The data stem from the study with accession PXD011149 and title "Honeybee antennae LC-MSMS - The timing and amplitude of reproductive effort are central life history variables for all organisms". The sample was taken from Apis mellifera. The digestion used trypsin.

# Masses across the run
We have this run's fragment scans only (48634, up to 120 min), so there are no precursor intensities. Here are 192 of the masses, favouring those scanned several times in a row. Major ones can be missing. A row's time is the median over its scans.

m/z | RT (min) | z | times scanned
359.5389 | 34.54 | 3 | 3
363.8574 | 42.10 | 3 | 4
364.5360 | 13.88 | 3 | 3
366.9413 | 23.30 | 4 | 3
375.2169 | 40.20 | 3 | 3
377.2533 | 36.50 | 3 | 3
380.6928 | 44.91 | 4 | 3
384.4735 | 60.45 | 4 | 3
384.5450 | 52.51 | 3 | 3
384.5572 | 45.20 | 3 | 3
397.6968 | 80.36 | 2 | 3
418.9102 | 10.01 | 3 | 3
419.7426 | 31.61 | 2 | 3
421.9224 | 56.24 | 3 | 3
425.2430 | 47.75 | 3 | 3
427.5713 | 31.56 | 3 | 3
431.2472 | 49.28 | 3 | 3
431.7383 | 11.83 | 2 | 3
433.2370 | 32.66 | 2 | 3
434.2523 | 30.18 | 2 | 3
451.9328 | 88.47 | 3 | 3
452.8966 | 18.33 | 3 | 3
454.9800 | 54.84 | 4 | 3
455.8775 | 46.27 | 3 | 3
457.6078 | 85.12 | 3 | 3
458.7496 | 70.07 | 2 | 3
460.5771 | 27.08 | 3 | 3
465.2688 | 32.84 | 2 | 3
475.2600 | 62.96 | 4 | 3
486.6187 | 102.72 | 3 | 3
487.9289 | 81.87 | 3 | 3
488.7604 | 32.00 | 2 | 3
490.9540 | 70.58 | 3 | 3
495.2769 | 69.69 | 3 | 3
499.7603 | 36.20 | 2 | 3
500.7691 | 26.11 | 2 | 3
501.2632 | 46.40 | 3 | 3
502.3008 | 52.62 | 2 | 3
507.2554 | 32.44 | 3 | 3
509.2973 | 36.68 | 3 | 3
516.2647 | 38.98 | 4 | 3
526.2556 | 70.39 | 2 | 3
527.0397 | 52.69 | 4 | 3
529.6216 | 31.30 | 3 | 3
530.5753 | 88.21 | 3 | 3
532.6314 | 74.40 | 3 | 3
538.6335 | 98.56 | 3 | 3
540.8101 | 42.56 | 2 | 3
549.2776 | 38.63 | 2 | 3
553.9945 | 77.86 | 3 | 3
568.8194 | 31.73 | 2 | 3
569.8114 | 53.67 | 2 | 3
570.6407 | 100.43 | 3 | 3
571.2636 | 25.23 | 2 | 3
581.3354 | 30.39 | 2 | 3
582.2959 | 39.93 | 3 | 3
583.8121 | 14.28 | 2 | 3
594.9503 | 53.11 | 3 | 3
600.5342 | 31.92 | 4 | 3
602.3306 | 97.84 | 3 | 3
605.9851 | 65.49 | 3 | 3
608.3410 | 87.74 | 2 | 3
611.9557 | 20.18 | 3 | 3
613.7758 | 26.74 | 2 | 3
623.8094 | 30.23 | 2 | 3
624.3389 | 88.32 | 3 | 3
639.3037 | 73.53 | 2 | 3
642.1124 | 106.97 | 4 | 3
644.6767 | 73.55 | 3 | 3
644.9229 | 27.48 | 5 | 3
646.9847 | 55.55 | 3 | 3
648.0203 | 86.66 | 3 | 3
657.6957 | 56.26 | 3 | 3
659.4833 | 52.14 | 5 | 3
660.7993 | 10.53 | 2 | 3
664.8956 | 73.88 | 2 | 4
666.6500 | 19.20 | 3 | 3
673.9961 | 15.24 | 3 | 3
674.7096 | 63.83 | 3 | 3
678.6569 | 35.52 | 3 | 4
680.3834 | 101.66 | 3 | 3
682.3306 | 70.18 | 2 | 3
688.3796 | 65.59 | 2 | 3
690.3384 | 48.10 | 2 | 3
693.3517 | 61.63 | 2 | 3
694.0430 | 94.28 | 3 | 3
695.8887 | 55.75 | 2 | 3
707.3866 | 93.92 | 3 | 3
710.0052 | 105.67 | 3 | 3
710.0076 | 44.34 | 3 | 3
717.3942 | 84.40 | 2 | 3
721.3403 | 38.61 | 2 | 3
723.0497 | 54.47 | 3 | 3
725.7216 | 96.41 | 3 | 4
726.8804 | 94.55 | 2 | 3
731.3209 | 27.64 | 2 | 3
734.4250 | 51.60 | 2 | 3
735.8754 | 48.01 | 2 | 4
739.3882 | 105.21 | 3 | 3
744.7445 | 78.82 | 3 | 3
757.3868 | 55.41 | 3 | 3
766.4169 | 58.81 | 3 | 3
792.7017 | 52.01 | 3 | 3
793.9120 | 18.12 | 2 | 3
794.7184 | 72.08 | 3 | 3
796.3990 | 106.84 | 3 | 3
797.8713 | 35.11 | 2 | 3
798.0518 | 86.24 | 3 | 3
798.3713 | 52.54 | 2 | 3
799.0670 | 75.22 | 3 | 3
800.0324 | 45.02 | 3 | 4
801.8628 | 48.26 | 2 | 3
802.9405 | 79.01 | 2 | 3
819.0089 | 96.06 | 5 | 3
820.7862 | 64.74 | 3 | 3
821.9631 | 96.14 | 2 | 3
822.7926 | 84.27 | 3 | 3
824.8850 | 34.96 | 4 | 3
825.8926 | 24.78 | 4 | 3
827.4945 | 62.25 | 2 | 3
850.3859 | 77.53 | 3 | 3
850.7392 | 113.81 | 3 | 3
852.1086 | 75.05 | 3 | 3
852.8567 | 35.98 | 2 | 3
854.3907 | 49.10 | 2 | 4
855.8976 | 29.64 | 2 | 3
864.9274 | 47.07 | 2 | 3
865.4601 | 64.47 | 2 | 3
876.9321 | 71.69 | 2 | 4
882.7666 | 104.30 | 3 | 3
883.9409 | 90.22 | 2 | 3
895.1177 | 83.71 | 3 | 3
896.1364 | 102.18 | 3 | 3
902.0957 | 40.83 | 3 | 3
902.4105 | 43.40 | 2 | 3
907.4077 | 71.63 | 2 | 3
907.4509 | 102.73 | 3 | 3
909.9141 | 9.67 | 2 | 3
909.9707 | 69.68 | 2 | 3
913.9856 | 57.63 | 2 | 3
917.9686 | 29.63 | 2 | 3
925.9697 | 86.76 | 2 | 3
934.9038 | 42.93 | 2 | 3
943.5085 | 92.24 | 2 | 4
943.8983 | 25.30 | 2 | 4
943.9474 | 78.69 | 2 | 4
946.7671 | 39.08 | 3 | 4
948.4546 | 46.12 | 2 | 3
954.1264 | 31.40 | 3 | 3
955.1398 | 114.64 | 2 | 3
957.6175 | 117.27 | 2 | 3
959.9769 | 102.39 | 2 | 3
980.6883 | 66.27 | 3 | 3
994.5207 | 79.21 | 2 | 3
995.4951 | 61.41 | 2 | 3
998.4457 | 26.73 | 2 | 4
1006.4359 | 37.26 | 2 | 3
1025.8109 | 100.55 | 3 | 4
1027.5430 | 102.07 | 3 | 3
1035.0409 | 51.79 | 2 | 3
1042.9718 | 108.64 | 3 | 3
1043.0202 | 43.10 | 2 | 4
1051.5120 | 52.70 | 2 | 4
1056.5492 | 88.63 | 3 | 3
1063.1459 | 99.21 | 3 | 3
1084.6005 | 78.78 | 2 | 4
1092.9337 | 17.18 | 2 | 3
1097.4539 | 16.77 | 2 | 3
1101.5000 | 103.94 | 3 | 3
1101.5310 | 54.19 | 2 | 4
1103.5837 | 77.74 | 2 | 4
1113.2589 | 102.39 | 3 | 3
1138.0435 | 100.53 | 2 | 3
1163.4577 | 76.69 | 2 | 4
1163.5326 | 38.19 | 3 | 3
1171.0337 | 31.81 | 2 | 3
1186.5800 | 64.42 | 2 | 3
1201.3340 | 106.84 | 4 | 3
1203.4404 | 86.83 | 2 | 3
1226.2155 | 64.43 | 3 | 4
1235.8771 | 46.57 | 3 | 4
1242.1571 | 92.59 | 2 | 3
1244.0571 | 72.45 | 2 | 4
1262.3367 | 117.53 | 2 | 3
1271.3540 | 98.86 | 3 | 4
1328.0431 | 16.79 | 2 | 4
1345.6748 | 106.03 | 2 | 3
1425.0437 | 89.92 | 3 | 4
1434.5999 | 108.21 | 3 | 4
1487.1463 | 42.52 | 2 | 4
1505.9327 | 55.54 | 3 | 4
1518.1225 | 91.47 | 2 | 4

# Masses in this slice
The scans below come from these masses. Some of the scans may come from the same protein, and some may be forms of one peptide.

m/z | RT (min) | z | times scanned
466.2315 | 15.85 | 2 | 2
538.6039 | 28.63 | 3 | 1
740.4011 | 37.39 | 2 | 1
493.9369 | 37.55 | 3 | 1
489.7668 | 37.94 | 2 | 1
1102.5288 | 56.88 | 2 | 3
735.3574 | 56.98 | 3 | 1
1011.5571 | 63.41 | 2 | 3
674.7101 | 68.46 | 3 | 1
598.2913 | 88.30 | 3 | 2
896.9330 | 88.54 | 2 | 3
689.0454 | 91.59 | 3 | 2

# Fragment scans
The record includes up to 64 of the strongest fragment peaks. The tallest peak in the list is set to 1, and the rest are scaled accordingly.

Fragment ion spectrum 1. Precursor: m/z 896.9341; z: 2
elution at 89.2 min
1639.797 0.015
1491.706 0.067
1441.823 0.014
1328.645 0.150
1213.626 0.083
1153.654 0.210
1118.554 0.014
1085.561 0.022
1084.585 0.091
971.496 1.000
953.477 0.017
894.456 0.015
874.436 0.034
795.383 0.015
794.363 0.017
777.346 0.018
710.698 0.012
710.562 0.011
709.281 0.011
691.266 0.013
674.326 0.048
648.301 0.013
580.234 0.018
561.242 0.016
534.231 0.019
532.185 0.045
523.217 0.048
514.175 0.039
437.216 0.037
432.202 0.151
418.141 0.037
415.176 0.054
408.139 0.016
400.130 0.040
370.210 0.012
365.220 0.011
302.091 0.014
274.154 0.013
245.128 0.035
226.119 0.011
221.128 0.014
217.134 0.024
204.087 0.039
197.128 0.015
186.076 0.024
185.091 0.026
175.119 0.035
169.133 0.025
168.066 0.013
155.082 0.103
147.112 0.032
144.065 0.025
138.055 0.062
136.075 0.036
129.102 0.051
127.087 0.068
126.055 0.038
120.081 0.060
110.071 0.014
Best match: GPFYDEIPSILEPC(cam)R
Posterior probability: 0.99
Fragment ions:
- 175.12: y1
- 432.20: y3
- 561.24: y4
- 674.33: y5
- 874.44: y7
- 971.50: y8
- 1084.59: y9
- 1213.63: y10
- 1328.65: y11
- 1491.71: y12
- 155.08: b2
- 580.23: b5
- 709.28: b6
- 415.18: y3-NH3
- 953.48: y8-H2O
- 691.27: b6-H2O
- 127.09: a2
- 274.15: a3
- 185.09: internal PS
- 217.13: internal PF-CO
- 245.13: internal PF
- 408.14: internal YDE
- 523.22: internal PFYD
- 120.08: imm F
- 136.08: imm Y

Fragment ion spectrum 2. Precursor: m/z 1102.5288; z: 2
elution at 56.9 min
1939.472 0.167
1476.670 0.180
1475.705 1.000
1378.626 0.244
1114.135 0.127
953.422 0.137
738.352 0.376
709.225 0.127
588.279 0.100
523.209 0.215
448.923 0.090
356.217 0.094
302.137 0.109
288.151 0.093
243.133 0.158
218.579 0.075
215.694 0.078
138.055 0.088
Best match: EILMNQPPTQVTTLDC(cam)GMR
Posterior probability: 0.90
Fragment ions:
- 523.21: y4
- 953.42: y8
- 1378.63: y12
- 1475.71: y13
- 738.35: y13(2+)
- 243.13: b2
- 356.22: b3

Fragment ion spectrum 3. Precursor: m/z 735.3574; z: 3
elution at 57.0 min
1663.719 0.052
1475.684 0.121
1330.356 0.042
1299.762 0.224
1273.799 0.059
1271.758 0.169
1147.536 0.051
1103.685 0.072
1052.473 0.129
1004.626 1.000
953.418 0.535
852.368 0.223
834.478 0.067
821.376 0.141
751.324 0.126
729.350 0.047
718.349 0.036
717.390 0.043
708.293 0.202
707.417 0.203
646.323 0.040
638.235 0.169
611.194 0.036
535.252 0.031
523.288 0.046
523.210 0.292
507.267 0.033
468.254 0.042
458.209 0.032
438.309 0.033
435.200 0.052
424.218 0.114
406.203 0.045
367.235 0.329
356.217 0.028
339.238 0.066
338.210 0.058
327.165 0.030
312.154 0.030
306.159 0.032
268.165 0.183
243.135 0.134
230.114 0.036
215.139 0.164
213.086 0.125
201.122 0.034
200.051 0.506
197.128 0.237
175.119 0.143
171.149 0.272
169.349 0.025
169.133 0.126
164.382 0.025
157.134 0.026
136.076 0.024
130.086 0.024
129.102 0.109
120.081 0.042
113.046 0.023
The same neutral mass as scan 2, at another charge and at about the same time. Shared peaks include scan 2's b2, b3, y4, y8 and y13.
Best match: EILMNQPPTQVTTLDC(cam)GMR
Posterior probability: 0.99
Fragment ions:
- 175.12: y1
- 306.16: y2
- 523.21: y4
- 638.24: y5
- 751.32: y6
- 852.37: y7
- 953.42: y8
- 1052.47: y9
- 1475.68: y13
- 243.14: b2
- 356.22: b3
- 729.35: b6
- 338.21: b3-H2O
- 215.14: a2
- 327.17: internal PTQ
- 424.22: internal QPPT
- 523.29: internal PPTQV

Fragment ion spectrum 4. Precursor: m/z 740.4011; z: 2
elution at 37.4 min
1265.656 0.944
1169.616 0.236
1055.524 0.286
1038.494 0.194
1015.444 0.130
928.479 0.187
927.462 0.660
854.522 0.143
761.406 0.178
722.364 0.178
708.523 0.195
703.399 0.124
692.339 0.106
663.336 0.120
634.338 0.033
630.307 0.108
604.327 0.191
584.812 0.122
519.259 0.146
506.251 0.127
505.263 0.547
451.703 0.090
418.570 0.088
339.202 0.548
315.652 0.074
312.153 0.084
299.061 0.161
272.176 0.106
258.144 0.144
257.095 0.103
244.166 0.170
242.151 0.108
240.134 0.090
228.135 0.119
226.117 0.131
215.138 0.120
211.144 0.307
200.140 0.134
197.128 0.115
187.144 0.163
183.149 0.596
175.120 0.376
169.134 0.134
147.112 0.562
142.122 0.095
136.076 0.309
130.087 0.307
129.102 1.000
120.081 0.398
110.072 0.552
Best match: LTPLQWHVTQEK
Posterior probability: 0.99
Fragment ions:
- 147.11: y1
- 505.26: y4
- 604.33: y5
- 927.46: y7
- 1055.52: y8
- 584.81: y9(2+)
- 1265.66: y10
- 215.14: b2
- 129.10: y1-H2O
- 130.09: y1-NH3
- 258.14: y2-H2O
- 1038.49: y8-NH3
- 519.26: y8-H2O(2+)
- 197.13: b2-H2O
- 187.14: a2
- 183.15: internal PL-CO
- 211.14: internal PL
- 242.15: internal LQ
- 339.20: internal PLQ
- 761.41: internal PLQWHV
- 110.07: imm H

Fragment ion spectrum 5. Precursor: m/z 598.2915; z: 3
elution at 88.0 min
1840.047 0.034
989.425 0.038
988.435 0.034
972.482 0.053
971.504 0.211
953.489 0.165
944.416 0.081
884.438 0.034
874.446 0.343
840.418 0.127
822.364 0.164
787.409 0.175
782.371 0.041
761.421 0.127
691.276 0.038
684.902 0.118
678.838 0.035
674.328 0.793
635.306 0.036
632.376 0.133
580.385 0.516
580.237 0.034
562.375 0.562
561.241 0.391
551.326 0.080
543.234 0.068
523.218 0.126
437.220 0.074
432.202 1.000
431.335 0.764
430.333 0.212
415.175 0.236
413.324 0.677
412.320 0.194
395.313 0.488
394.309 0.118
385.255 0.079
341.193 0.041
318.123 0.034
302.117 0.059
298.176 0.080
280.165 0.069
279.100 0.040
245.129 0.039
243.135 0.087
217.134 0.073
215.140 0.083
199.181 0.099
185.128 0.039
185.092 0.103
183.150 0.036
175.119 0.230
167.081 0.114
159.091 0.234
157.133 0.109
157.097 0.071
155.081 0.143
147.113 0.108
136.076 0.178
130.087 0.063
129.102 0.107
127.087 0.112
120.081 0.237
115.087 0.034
Same neutral mass as scan 1, in a different charge state. Recurring here: scan 1's b2, b5, y1, y3, y4, y5, y7 and y8.
Best match: GPFYDEIPSILEPC(cam)R
Posterior probability: 0.99
Fragment ions:
- 175.12: y1
- 432.20: y3
- 561.24: y4
- 674.33: y5
- 787.41: y6
- 874.45: y7
- 971.50: y8
- 155.08: b2
- 580.24: b5
- 822.36: b7
- 318.12: y2-NH3
- 415.18: y3-NH3
- 543.23: y4-H2O
- 953.49: y8-H2O
- 691.28: b6-H2O
- 988.44: b9-H2O
- 127.09: a2
- 157.10: internal PS-CO
- 167.08: internal PS-H2O
- 185.09: internal PS
- 215.14: internal EI-CO
- 217.13: internal PF-CO
- 243.14: internal EI
- 245.13: internal PF
- 279.10: internal YD
- 280.17: internal IPS-H2O
- 298.18: internal IPS
- 523.22: internal PFYD
- 120.08: imm F
- 136.08: imm Y

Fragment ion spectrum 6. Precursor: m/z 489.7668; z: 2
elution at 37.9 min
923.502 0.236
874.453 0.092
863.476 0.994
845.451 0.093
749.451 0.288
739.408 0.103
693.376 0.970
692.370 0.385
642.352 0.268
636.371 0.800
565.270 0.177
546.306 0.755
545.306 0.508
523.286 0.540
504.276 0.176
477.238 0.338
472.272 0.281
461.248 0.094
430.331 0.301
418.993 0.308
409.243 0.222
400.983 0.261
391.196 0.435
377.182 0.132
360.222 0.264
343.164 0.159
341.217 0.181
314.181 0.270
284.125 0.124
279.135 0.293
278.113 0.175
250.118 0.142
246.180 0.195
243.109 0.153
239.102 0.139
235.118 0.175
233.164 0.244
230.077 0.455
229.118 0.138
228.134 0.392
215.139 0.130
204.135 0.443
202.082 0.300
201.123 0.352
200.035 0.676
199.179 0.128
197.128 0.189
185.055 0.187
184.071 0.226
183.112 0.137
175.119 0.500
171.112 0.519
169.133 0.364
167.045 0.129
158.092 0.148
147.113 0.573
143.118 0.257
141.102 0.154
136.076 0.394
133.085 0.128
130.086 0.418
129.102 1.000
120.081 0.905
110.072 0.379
Best match: NDLLNYVK
Posterior probability: 0.99
Fragment ions:
- 147.11: y1
- 246.18: y2
- 409.24: y3
- 523.29: y4
- 636.37: y5
- 749.45: y6
- 230.08: b2
- 343.16: b3
- 129.10: y1-H2O
- 130.09: y1-NH3
- 202.08: a2
- 341.22: internal LLN
- 377.18: internal NYV
- 391.20: internal LNY
- 136.08: imm Y

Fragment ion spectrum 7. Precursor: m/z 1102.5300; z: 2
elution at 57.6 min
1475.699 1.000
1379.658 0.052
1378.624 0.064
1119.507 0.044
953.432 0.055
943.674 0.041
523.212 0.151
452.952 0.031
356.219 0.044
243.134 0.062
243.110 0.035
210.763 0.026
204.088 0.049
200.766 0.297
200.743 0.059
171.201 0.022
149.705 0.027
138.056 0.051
The same precursor as scan 2. The peaks in common include scan 2's b2, b3, y4 and y13.
Best match: EILMNQPPTQVTTLDC(cam)GMR
Posterior probability: 0.90
Fragment ions:
- 523.21: y4
- 1475.70: y13
- 243.13: b2
- 356.22: b3
- 243.11: internal NQ

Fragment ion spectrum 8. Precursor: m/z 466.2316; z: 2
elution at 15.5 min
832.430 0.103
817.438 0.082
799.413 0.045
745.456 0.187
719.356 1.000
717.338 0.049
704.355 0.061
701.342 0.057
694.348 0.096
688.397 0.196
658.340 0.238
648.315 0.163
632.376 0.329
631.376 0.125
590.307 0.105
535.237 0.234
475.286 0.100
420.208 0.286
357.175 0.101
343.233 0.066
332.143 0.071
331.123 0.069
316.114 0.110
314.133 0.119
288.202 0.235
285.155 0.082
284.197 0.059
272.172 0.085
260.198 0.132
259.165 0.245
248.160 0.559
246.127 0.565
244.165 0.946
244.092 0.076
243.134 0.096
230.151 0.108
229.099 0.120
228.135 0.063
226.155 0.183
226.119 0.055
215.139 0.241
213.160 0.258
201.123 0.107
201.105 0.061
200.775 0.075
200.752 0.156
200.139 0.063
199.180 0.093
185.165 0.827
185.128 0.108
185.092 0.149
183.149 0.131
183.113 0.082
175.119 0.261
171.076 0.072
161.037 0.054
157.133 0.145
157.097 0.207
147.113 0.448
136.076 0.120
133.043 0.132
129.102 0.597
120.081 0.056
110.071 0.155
Best match: C(cam)LAEDVPK
Posterior probability: 0.98
Fragment ions:
- 147.11: y1
- 244.17: y2
- 343.23: y3
- 658.34: y6
- 129.10: y1-H2O
- 226.16: y2-H2O
- 285.16: y5-H2O(2+)
- 133.04: a1
- 246.13: a2
- 316.11: internal AED
Further peaks fit a co-eluting peptide: VIALDGDTK, charge 2, m/z 466.26; its peaks: b2 213.16, y2 248.16, b3 284.20, y4 420.21, y5 535.24, y7 719.36

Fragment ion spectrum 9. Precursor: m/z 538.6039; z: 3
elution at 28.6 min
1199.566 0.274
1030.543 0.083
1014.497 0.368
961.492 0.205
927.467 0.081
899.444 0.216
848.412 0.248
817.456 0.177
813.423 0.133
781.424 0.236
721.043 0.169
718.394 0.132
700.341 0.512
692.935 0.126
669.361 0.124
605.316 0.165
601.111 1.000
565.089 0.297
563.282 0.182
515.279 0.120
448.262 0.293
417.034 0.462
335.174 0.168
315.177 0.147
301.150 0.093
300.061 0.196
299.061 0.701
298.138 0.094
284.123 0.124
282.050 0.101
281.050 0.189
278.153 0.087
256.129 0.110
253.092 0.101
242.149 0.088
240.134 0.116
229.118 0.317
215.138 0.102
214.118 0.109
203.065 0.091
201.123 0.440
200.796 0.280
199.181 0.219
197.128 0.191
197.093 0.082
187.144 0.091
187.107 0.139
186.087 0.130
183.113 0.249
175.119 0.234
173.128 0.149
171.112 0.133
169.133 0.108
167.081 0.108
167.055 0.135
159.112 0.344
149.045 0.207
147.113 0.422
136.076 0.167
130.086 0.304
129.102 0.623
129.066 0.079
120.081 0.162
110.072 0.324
Best match: IDSVNASNIHDIGMK
Posterior probability: 0.99
Fragment ions:
- 147.11: y1
- 278.15: y2
- 335.17: y3
- 448.26: y4
- 563.28: y5
- 700.34: y6
- 813.42: y7
- 927.47: y8
- 1014.50: y9
- 1199.57: y11
- 229.12: b2
- 129.10: y1-H2O
- 130.09: y1-NH3
- 298.14: b3-H2O
- 201.12: a2
- 301.15: internal SVN
- 110.07: imm H

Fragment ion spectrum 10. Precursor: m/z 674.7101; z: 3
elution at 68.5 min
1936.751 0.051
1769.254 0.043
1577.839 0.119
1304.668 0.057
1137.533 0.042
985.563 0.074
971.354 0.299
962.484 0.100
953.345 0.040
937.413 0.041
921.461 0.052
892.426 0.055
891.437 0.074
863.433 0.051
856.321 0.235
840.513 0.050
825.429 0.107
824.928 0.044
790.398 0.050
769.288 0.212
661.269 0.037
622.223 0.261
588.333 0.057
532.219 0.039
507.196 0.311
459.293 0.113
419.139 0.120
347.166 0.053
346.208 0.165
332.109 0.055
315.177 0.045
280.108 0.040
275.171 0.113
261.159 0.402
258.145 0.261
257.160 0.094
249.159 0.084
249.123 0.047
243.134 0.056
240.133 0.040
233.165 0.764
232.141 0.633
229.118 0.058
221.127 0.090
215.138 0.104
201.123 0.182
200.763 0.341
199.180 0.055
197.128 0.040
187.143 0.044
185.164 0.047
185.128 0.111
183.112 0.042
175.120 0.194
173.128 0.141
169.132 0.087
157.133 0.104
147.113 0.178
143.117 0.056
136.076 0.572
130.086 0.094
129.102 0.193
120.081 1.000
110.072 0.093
Best match: FILAGAGGVNHNALVELAQK
Posterior probability: 0.90
Fragment ions:
- 147.11: y1
- 275.17: y2
- 346.21: y3
- 459.29: y4
- 588.33: y5
- 985.56: y9
- 1577.84: y16
- 261.16: b2
- 129.10: y1-H2O
- 130.09: y1-NH3
- 257.16: y2-H2O
- 258.15: y2-NH3
- 233.17: a2
- 110.07: imm H
- 120.08: imm F

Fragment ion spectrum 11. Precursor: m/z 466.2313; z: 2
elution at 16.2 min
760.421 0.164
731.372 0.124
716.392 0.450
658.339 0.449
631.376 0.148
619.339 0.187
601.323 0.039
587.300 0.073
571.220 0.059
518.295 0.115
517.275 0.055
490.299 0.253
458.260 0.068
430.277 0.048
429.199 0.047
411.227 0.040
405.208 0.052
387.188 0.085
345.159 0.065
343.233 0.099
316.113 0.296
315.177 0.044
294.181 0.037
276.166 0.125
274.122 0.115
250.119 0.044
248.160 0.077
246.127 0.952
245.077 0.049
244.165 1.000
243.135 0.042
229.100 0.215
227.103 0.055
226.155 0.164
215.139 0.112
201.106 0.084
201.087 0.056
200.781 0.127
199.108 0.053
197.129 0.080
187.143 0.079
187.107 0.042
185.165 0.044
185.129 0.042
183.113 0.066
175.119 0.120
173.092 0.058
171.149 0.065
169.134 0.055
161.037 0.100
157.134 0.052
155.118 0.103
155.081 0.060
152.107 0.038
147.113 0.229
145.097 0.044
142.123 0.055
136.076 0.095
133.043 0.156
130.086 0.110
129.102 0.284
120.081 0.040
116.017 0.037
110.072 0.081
The same precursor as scan 8. The peaks in common include that scan's y1, y2, y3 and y6.
Best match: C(cam)LAEDVPK
Posterior probability: 0.99
Fragment ions:
- 147.11: y1
- 244.17: y2
- 343.23: y3
- 458.26: y4
- 587.30: y5
- 658.34: y6
- 274.12: b2
- 345.16: b3
- 129.10: y1-H2O
- 130.09: y1-NH3
- 226.16: y2-H2O
- 571.22: b5-H2O
- 133.04: a1
- 246.13: a2
- 157.13: internal LA-CO
- 169.13: internal VP-CO
- 173.09: internal AE-CO
- 185.13: internal LA
- 197.13: internal VP
- 201.09: internal AE
- 245.08: internal ED
- 316.11: internal AED
- 429.20: internal LAED

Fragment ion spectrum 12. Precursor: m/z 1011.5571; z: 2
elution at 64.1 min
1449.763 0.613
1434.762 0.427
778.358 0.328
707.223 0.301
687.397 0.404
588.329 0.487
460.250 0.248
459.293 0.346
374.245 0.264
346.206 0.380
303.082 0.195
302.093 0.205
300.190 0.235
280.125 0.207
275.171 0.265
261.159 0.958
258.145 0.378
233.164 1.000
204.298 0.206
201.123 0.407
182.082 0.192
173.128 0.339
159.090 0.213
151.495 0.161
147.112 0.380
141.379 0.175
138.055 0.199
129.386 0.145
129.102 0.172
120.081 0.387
The same neutral mass as scan 10, in a different charge state, but 4 min earlier. Shared peaks include scan 10's b2, y1, y2, y3, y4 and y5.
Best match: FILAGAGGVNHNALVELAQK
Posterior probability: 0.90
Fragment ions:
- 147.11: y1
- 275.17: y2
- 346.21: y3
- 459.29: y4
- 588.33: y5
- 687.40: y6
- 1449.76: y14
- 261.16: b2
- 374.25: b3
- 1434.76: b15
- 129.10: y1-H2O
- 258.15: y2-NH3
- 233.16: a2
- 120.08: imm F

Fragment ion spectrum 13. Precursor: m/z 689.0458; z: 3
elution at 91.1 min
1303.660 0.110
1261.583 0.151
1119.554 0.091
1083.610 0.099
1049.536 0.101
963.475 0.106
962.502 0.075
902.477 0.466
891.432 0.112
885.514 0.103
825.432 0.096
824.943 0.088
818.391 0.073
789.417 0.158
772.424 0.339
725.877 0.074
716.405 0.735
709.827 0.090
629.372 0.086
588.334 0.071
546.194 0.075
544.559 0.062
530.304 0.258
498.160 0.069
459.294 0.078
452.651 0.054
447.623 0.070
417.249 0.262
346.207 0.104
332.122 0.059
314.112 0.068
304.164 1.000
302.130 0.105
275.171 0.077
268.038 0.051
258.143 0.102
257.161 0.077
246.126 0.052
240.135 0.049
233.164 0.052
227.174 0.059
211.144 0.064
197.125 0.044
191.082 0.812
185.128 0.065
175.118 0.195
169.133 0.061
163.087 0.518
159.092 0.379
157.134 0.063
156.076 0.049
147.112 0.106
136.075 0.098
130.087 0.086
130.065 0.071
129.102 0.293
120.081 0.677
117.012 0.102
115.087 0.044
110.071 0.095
Best match: (carb)-FILAGAGGVNHNALVELAQK
Posterior probability: 0.40
Fragment ions:
- 147.11: y1
- 275.17: y2
- 346.21: y3
- 459.29: y4
- 588.33: y5
- 789.42: y16(2+)
- 824.94: y17(2+)
- 191.08: b1
- 304.16: b2
- 417.25: b3
- 129.10: y1-H2O
- 130.09: y1-NH3
- 257.16: y2-H2O
- 258.14: y2-NH3
- 163.09: a1
- 157.13: internal LA-CO
- 185.13: internal LA
- 227.17: internal IL
- 110.07: imm H
- 120.08: imm F

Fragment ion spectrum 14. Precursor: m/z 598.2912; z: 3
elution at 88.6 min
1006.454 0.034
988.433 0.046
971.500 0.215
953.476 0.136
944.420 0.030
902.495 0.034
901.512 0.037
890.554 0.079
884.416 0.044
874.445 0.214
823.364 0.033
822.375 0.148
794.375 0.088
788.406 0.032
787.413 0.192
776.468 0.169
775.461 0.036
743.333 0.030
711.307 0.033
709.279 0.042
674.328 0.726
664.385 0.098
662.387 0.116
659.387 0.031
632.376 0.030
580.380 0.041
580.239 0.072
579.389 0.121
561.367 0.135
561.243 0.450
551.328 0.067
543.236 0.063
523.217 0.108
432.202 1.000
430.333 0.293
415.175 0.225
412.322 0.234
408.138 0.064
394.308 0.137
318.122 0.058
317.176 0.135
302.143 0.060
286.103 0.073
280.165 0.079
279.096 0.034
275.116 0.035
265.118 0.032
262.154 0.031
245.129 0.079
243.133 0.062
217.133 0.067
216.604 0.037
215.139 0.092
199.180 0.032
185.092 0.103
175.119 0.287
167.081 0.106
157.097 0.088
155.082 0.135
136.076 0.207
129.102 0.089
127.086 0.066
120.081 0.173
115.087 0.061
The same precursor as scan 5. Recurring here: that scan's b5, y1, y3, y4, y5, y6, y7 and y8.
Best match: GPFYDEIPSILEPC(cam)R
Posterior probability: 0.99
Fragment ions:
- 175.12: y1
- 432.20: y3
- 216.60: y3(2+)
- 561.24: y4
- 674.33: y5
- 787.41: y6
- 874.45: y7
- 971.50: y8
- 155.08: b2
- 580.24: b5
- 709.28: b6
- 1006.45: b9
- 318.12: y2-NH3
- 415.18: y3-NH3
- 543.24: y4-H2O
- 988.43: b9-H2O
- 127.09: a2
- 157.10: internal PS-CO
- 167.08: internal PS-H2O
- 185.09: internal PS
- 215.14: internal EI-CO
- 217.13: internal PF-CO
- 243.13: internal EI
- 245.13: internal PF
- 279.10: internal YD
- 408.14: internal YDE
- 523.22: internal PFYD
- 120.08: imm F
- 136.08: imm Y

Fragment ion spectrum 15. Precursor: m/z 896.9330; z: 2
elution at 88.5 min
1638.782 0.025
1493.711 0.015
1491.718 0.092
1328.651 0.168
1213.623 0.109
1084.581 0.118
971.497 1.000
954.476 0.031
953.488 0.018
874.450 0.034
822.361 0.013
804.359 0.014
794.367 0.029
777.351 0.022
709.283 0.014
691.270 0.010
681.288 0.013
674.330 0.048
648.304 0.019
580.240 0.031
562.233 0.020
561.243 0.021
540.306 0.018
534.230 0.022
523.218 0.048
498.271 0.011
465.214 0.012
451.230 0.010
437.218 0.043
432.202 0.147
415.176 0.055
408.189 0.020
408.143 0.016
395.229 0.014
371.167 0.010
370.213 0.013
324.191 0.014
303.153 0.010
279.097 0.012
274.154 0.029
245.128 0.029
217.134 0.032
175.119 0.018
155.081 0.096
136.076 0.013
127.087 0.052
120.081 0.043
The same neutral mass as scan 14, at another charge and at about the same time. Shared peaks include that scan's b5, b6, y1, y3, y4, y5, y7 and y8.
Best match: GPFYDEIPSILEPC(cam)R
Posterior probability: 0.99
Fragment ions:
- 175.12: y1
- 432.20: y3
- 561.24: y4
- 674.33: y5
- 874.45: y7
- 971.50: y8
- 1084.58: y9
- 1213.62: y10
- 1328.65: y11
- 1491.72: y12
- 1638.78: y13
- 155.08: b2
- 465.21: b4
- 580.24: b5
- 709.28: b6
- 822.36: b7
- 415.18: y3-NH3
- 953.49: y8-H2O
- 954.48: y8-NH3
- 562.23: b5-H2O
- 691.27: b6-H2O
- 804.36: b7-H2O
- 127.09: a2
- 274.15: a3
- 437.22: a4
- 681.29: a6
- 794.37: a7
- 217.13: internal PF-CO
- 245.13: internal PF
- 279.10: internal YD
- 408.19: internal PFY
- 523.22: internal PFYD
- 540.31: internal PSILE
- 120.08: imm F
- 136.08: imm Y

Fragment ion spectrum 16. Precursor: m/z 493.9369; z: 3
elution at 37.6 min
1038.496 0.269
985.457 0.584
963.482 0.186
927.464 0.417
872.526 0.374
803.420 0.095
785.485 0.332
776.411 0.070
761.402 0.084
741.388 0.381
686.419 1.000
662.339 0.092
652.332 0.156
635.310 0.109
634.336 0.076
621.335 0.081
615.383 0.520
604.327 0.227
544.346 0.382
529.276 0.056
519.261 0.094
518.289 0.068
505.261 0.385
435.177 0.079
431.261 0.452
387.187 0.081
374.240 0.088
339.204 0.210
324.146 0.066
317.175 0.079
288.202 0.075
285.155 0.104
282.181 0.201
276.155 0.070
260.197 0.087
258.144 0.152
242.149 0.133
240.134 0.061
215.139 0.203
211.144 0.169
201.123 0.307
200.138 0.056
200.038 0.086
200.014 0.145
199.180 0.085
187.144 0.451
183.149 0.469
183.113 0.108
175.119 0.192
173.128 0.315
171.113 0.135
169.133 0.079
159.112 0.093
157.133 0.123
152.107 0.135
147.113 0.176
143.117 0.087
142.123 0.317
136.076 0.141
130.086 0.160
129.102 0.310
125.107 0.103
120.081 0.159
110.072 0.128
Same neutral mass as scan 4, at another charge and at about the same time. The peaks in common include scan 4's b2, y1, y4, y5 and y7.
Best match: LTPLQWHVTQEK
Posterior probability: 0.99
Fragment ions:
- 147.11: y1
- 276.16: y2
- 505.26: y4
- 604.33: y5
- 741.39: y6
- 927.46: y7
- 215.14: b2
- 129.10: y1-H2O
- 130.09: y1-NH3
- 258.14: y2-H2O
- 387.19: y3-NH3
- 1038.50: y8-NH3
- 519.26: y8-H2O(2+)
- 187.14: a2
- 339.20: internal PLQ
- 662.34: internal PLQWH
- 110.07: imm H

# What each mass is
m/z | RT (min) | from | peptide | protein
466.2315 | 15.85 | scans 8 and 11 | C(cam)LAEDVPK | Mitochondrial-processing peptidase subunit beta (A0A7M7R5Y6)
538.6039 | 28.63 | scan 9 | IDSVNASNIHDIGMK | Mitochondrial-processing peptidase subunit beta (A0A7M7R5Y6)
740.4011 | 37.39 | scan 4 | LTPLQWHVTQEK | Peptide-methionine (R)-S-oxide reductase (A0A7M7LN81)
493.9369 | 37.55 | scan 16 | LTPLQWHVTQEK | Peptide-methionine (R)-S-oxide reductase (A0A7M7LN81)
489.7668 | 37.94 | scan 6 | NDLLNYVK | Mitochondrial-processing peptidase subunit beta (A0A7M7R5Y6)
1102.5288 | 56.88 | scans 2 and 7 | EILMNQPPTQVTTLDC(cam)GMR | Mitochondrial-processing peptidase subunit beta (A0A7M7R5Y6)
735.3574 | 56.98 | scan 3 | EILMNQPPTQVTTLDC(cam)GMR | Mitochondrial-processing peptidase subunit beta (A0A7M7R5Y6)
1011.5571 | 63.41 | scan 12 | FILAGAGGVNHNALVELAQK | Mitochondrial-processing peptidase subunit beta (A0A7M7R5Y6)
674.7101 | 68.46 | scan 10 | FILAGAGGVNHNALVELAQK | Mitochondrial-processing peptidase subunit beta (A0A7M7R5Y6)
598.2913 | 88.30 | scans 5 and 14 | GPFYDEIPSILEPC(cam)R | Mitochondrial-processing peptidase subunit beta (A0A7M7R5Y6)
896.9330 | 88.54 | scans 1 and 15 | GPFYDEIPSILEPC(cam)R | Mitochondrial-processing peptidase subunit beta (A0A7M7R5Y6)
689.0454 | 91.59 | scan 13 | (carb)-FILAGAGGVNHNALVELAQK (only a guess) | Mitochondrial-processing peptidase subunit beta (A0A7M7R5Y6), if the peptide is right

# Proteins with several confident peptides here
- Scans 1, 2, 3, 5, 6, 7, 8, 9, 10, 11, 12, 14 and 15: 6 peptides of Mitochondrial-processing peptidase subunit beta (LOC410022, A0A7M7R5Y6). These scans cover residues 37-55, 132-139, 211-218, 226-245, 252-266 and 430-444 of its 477 residues. Scan 13 may belong here too.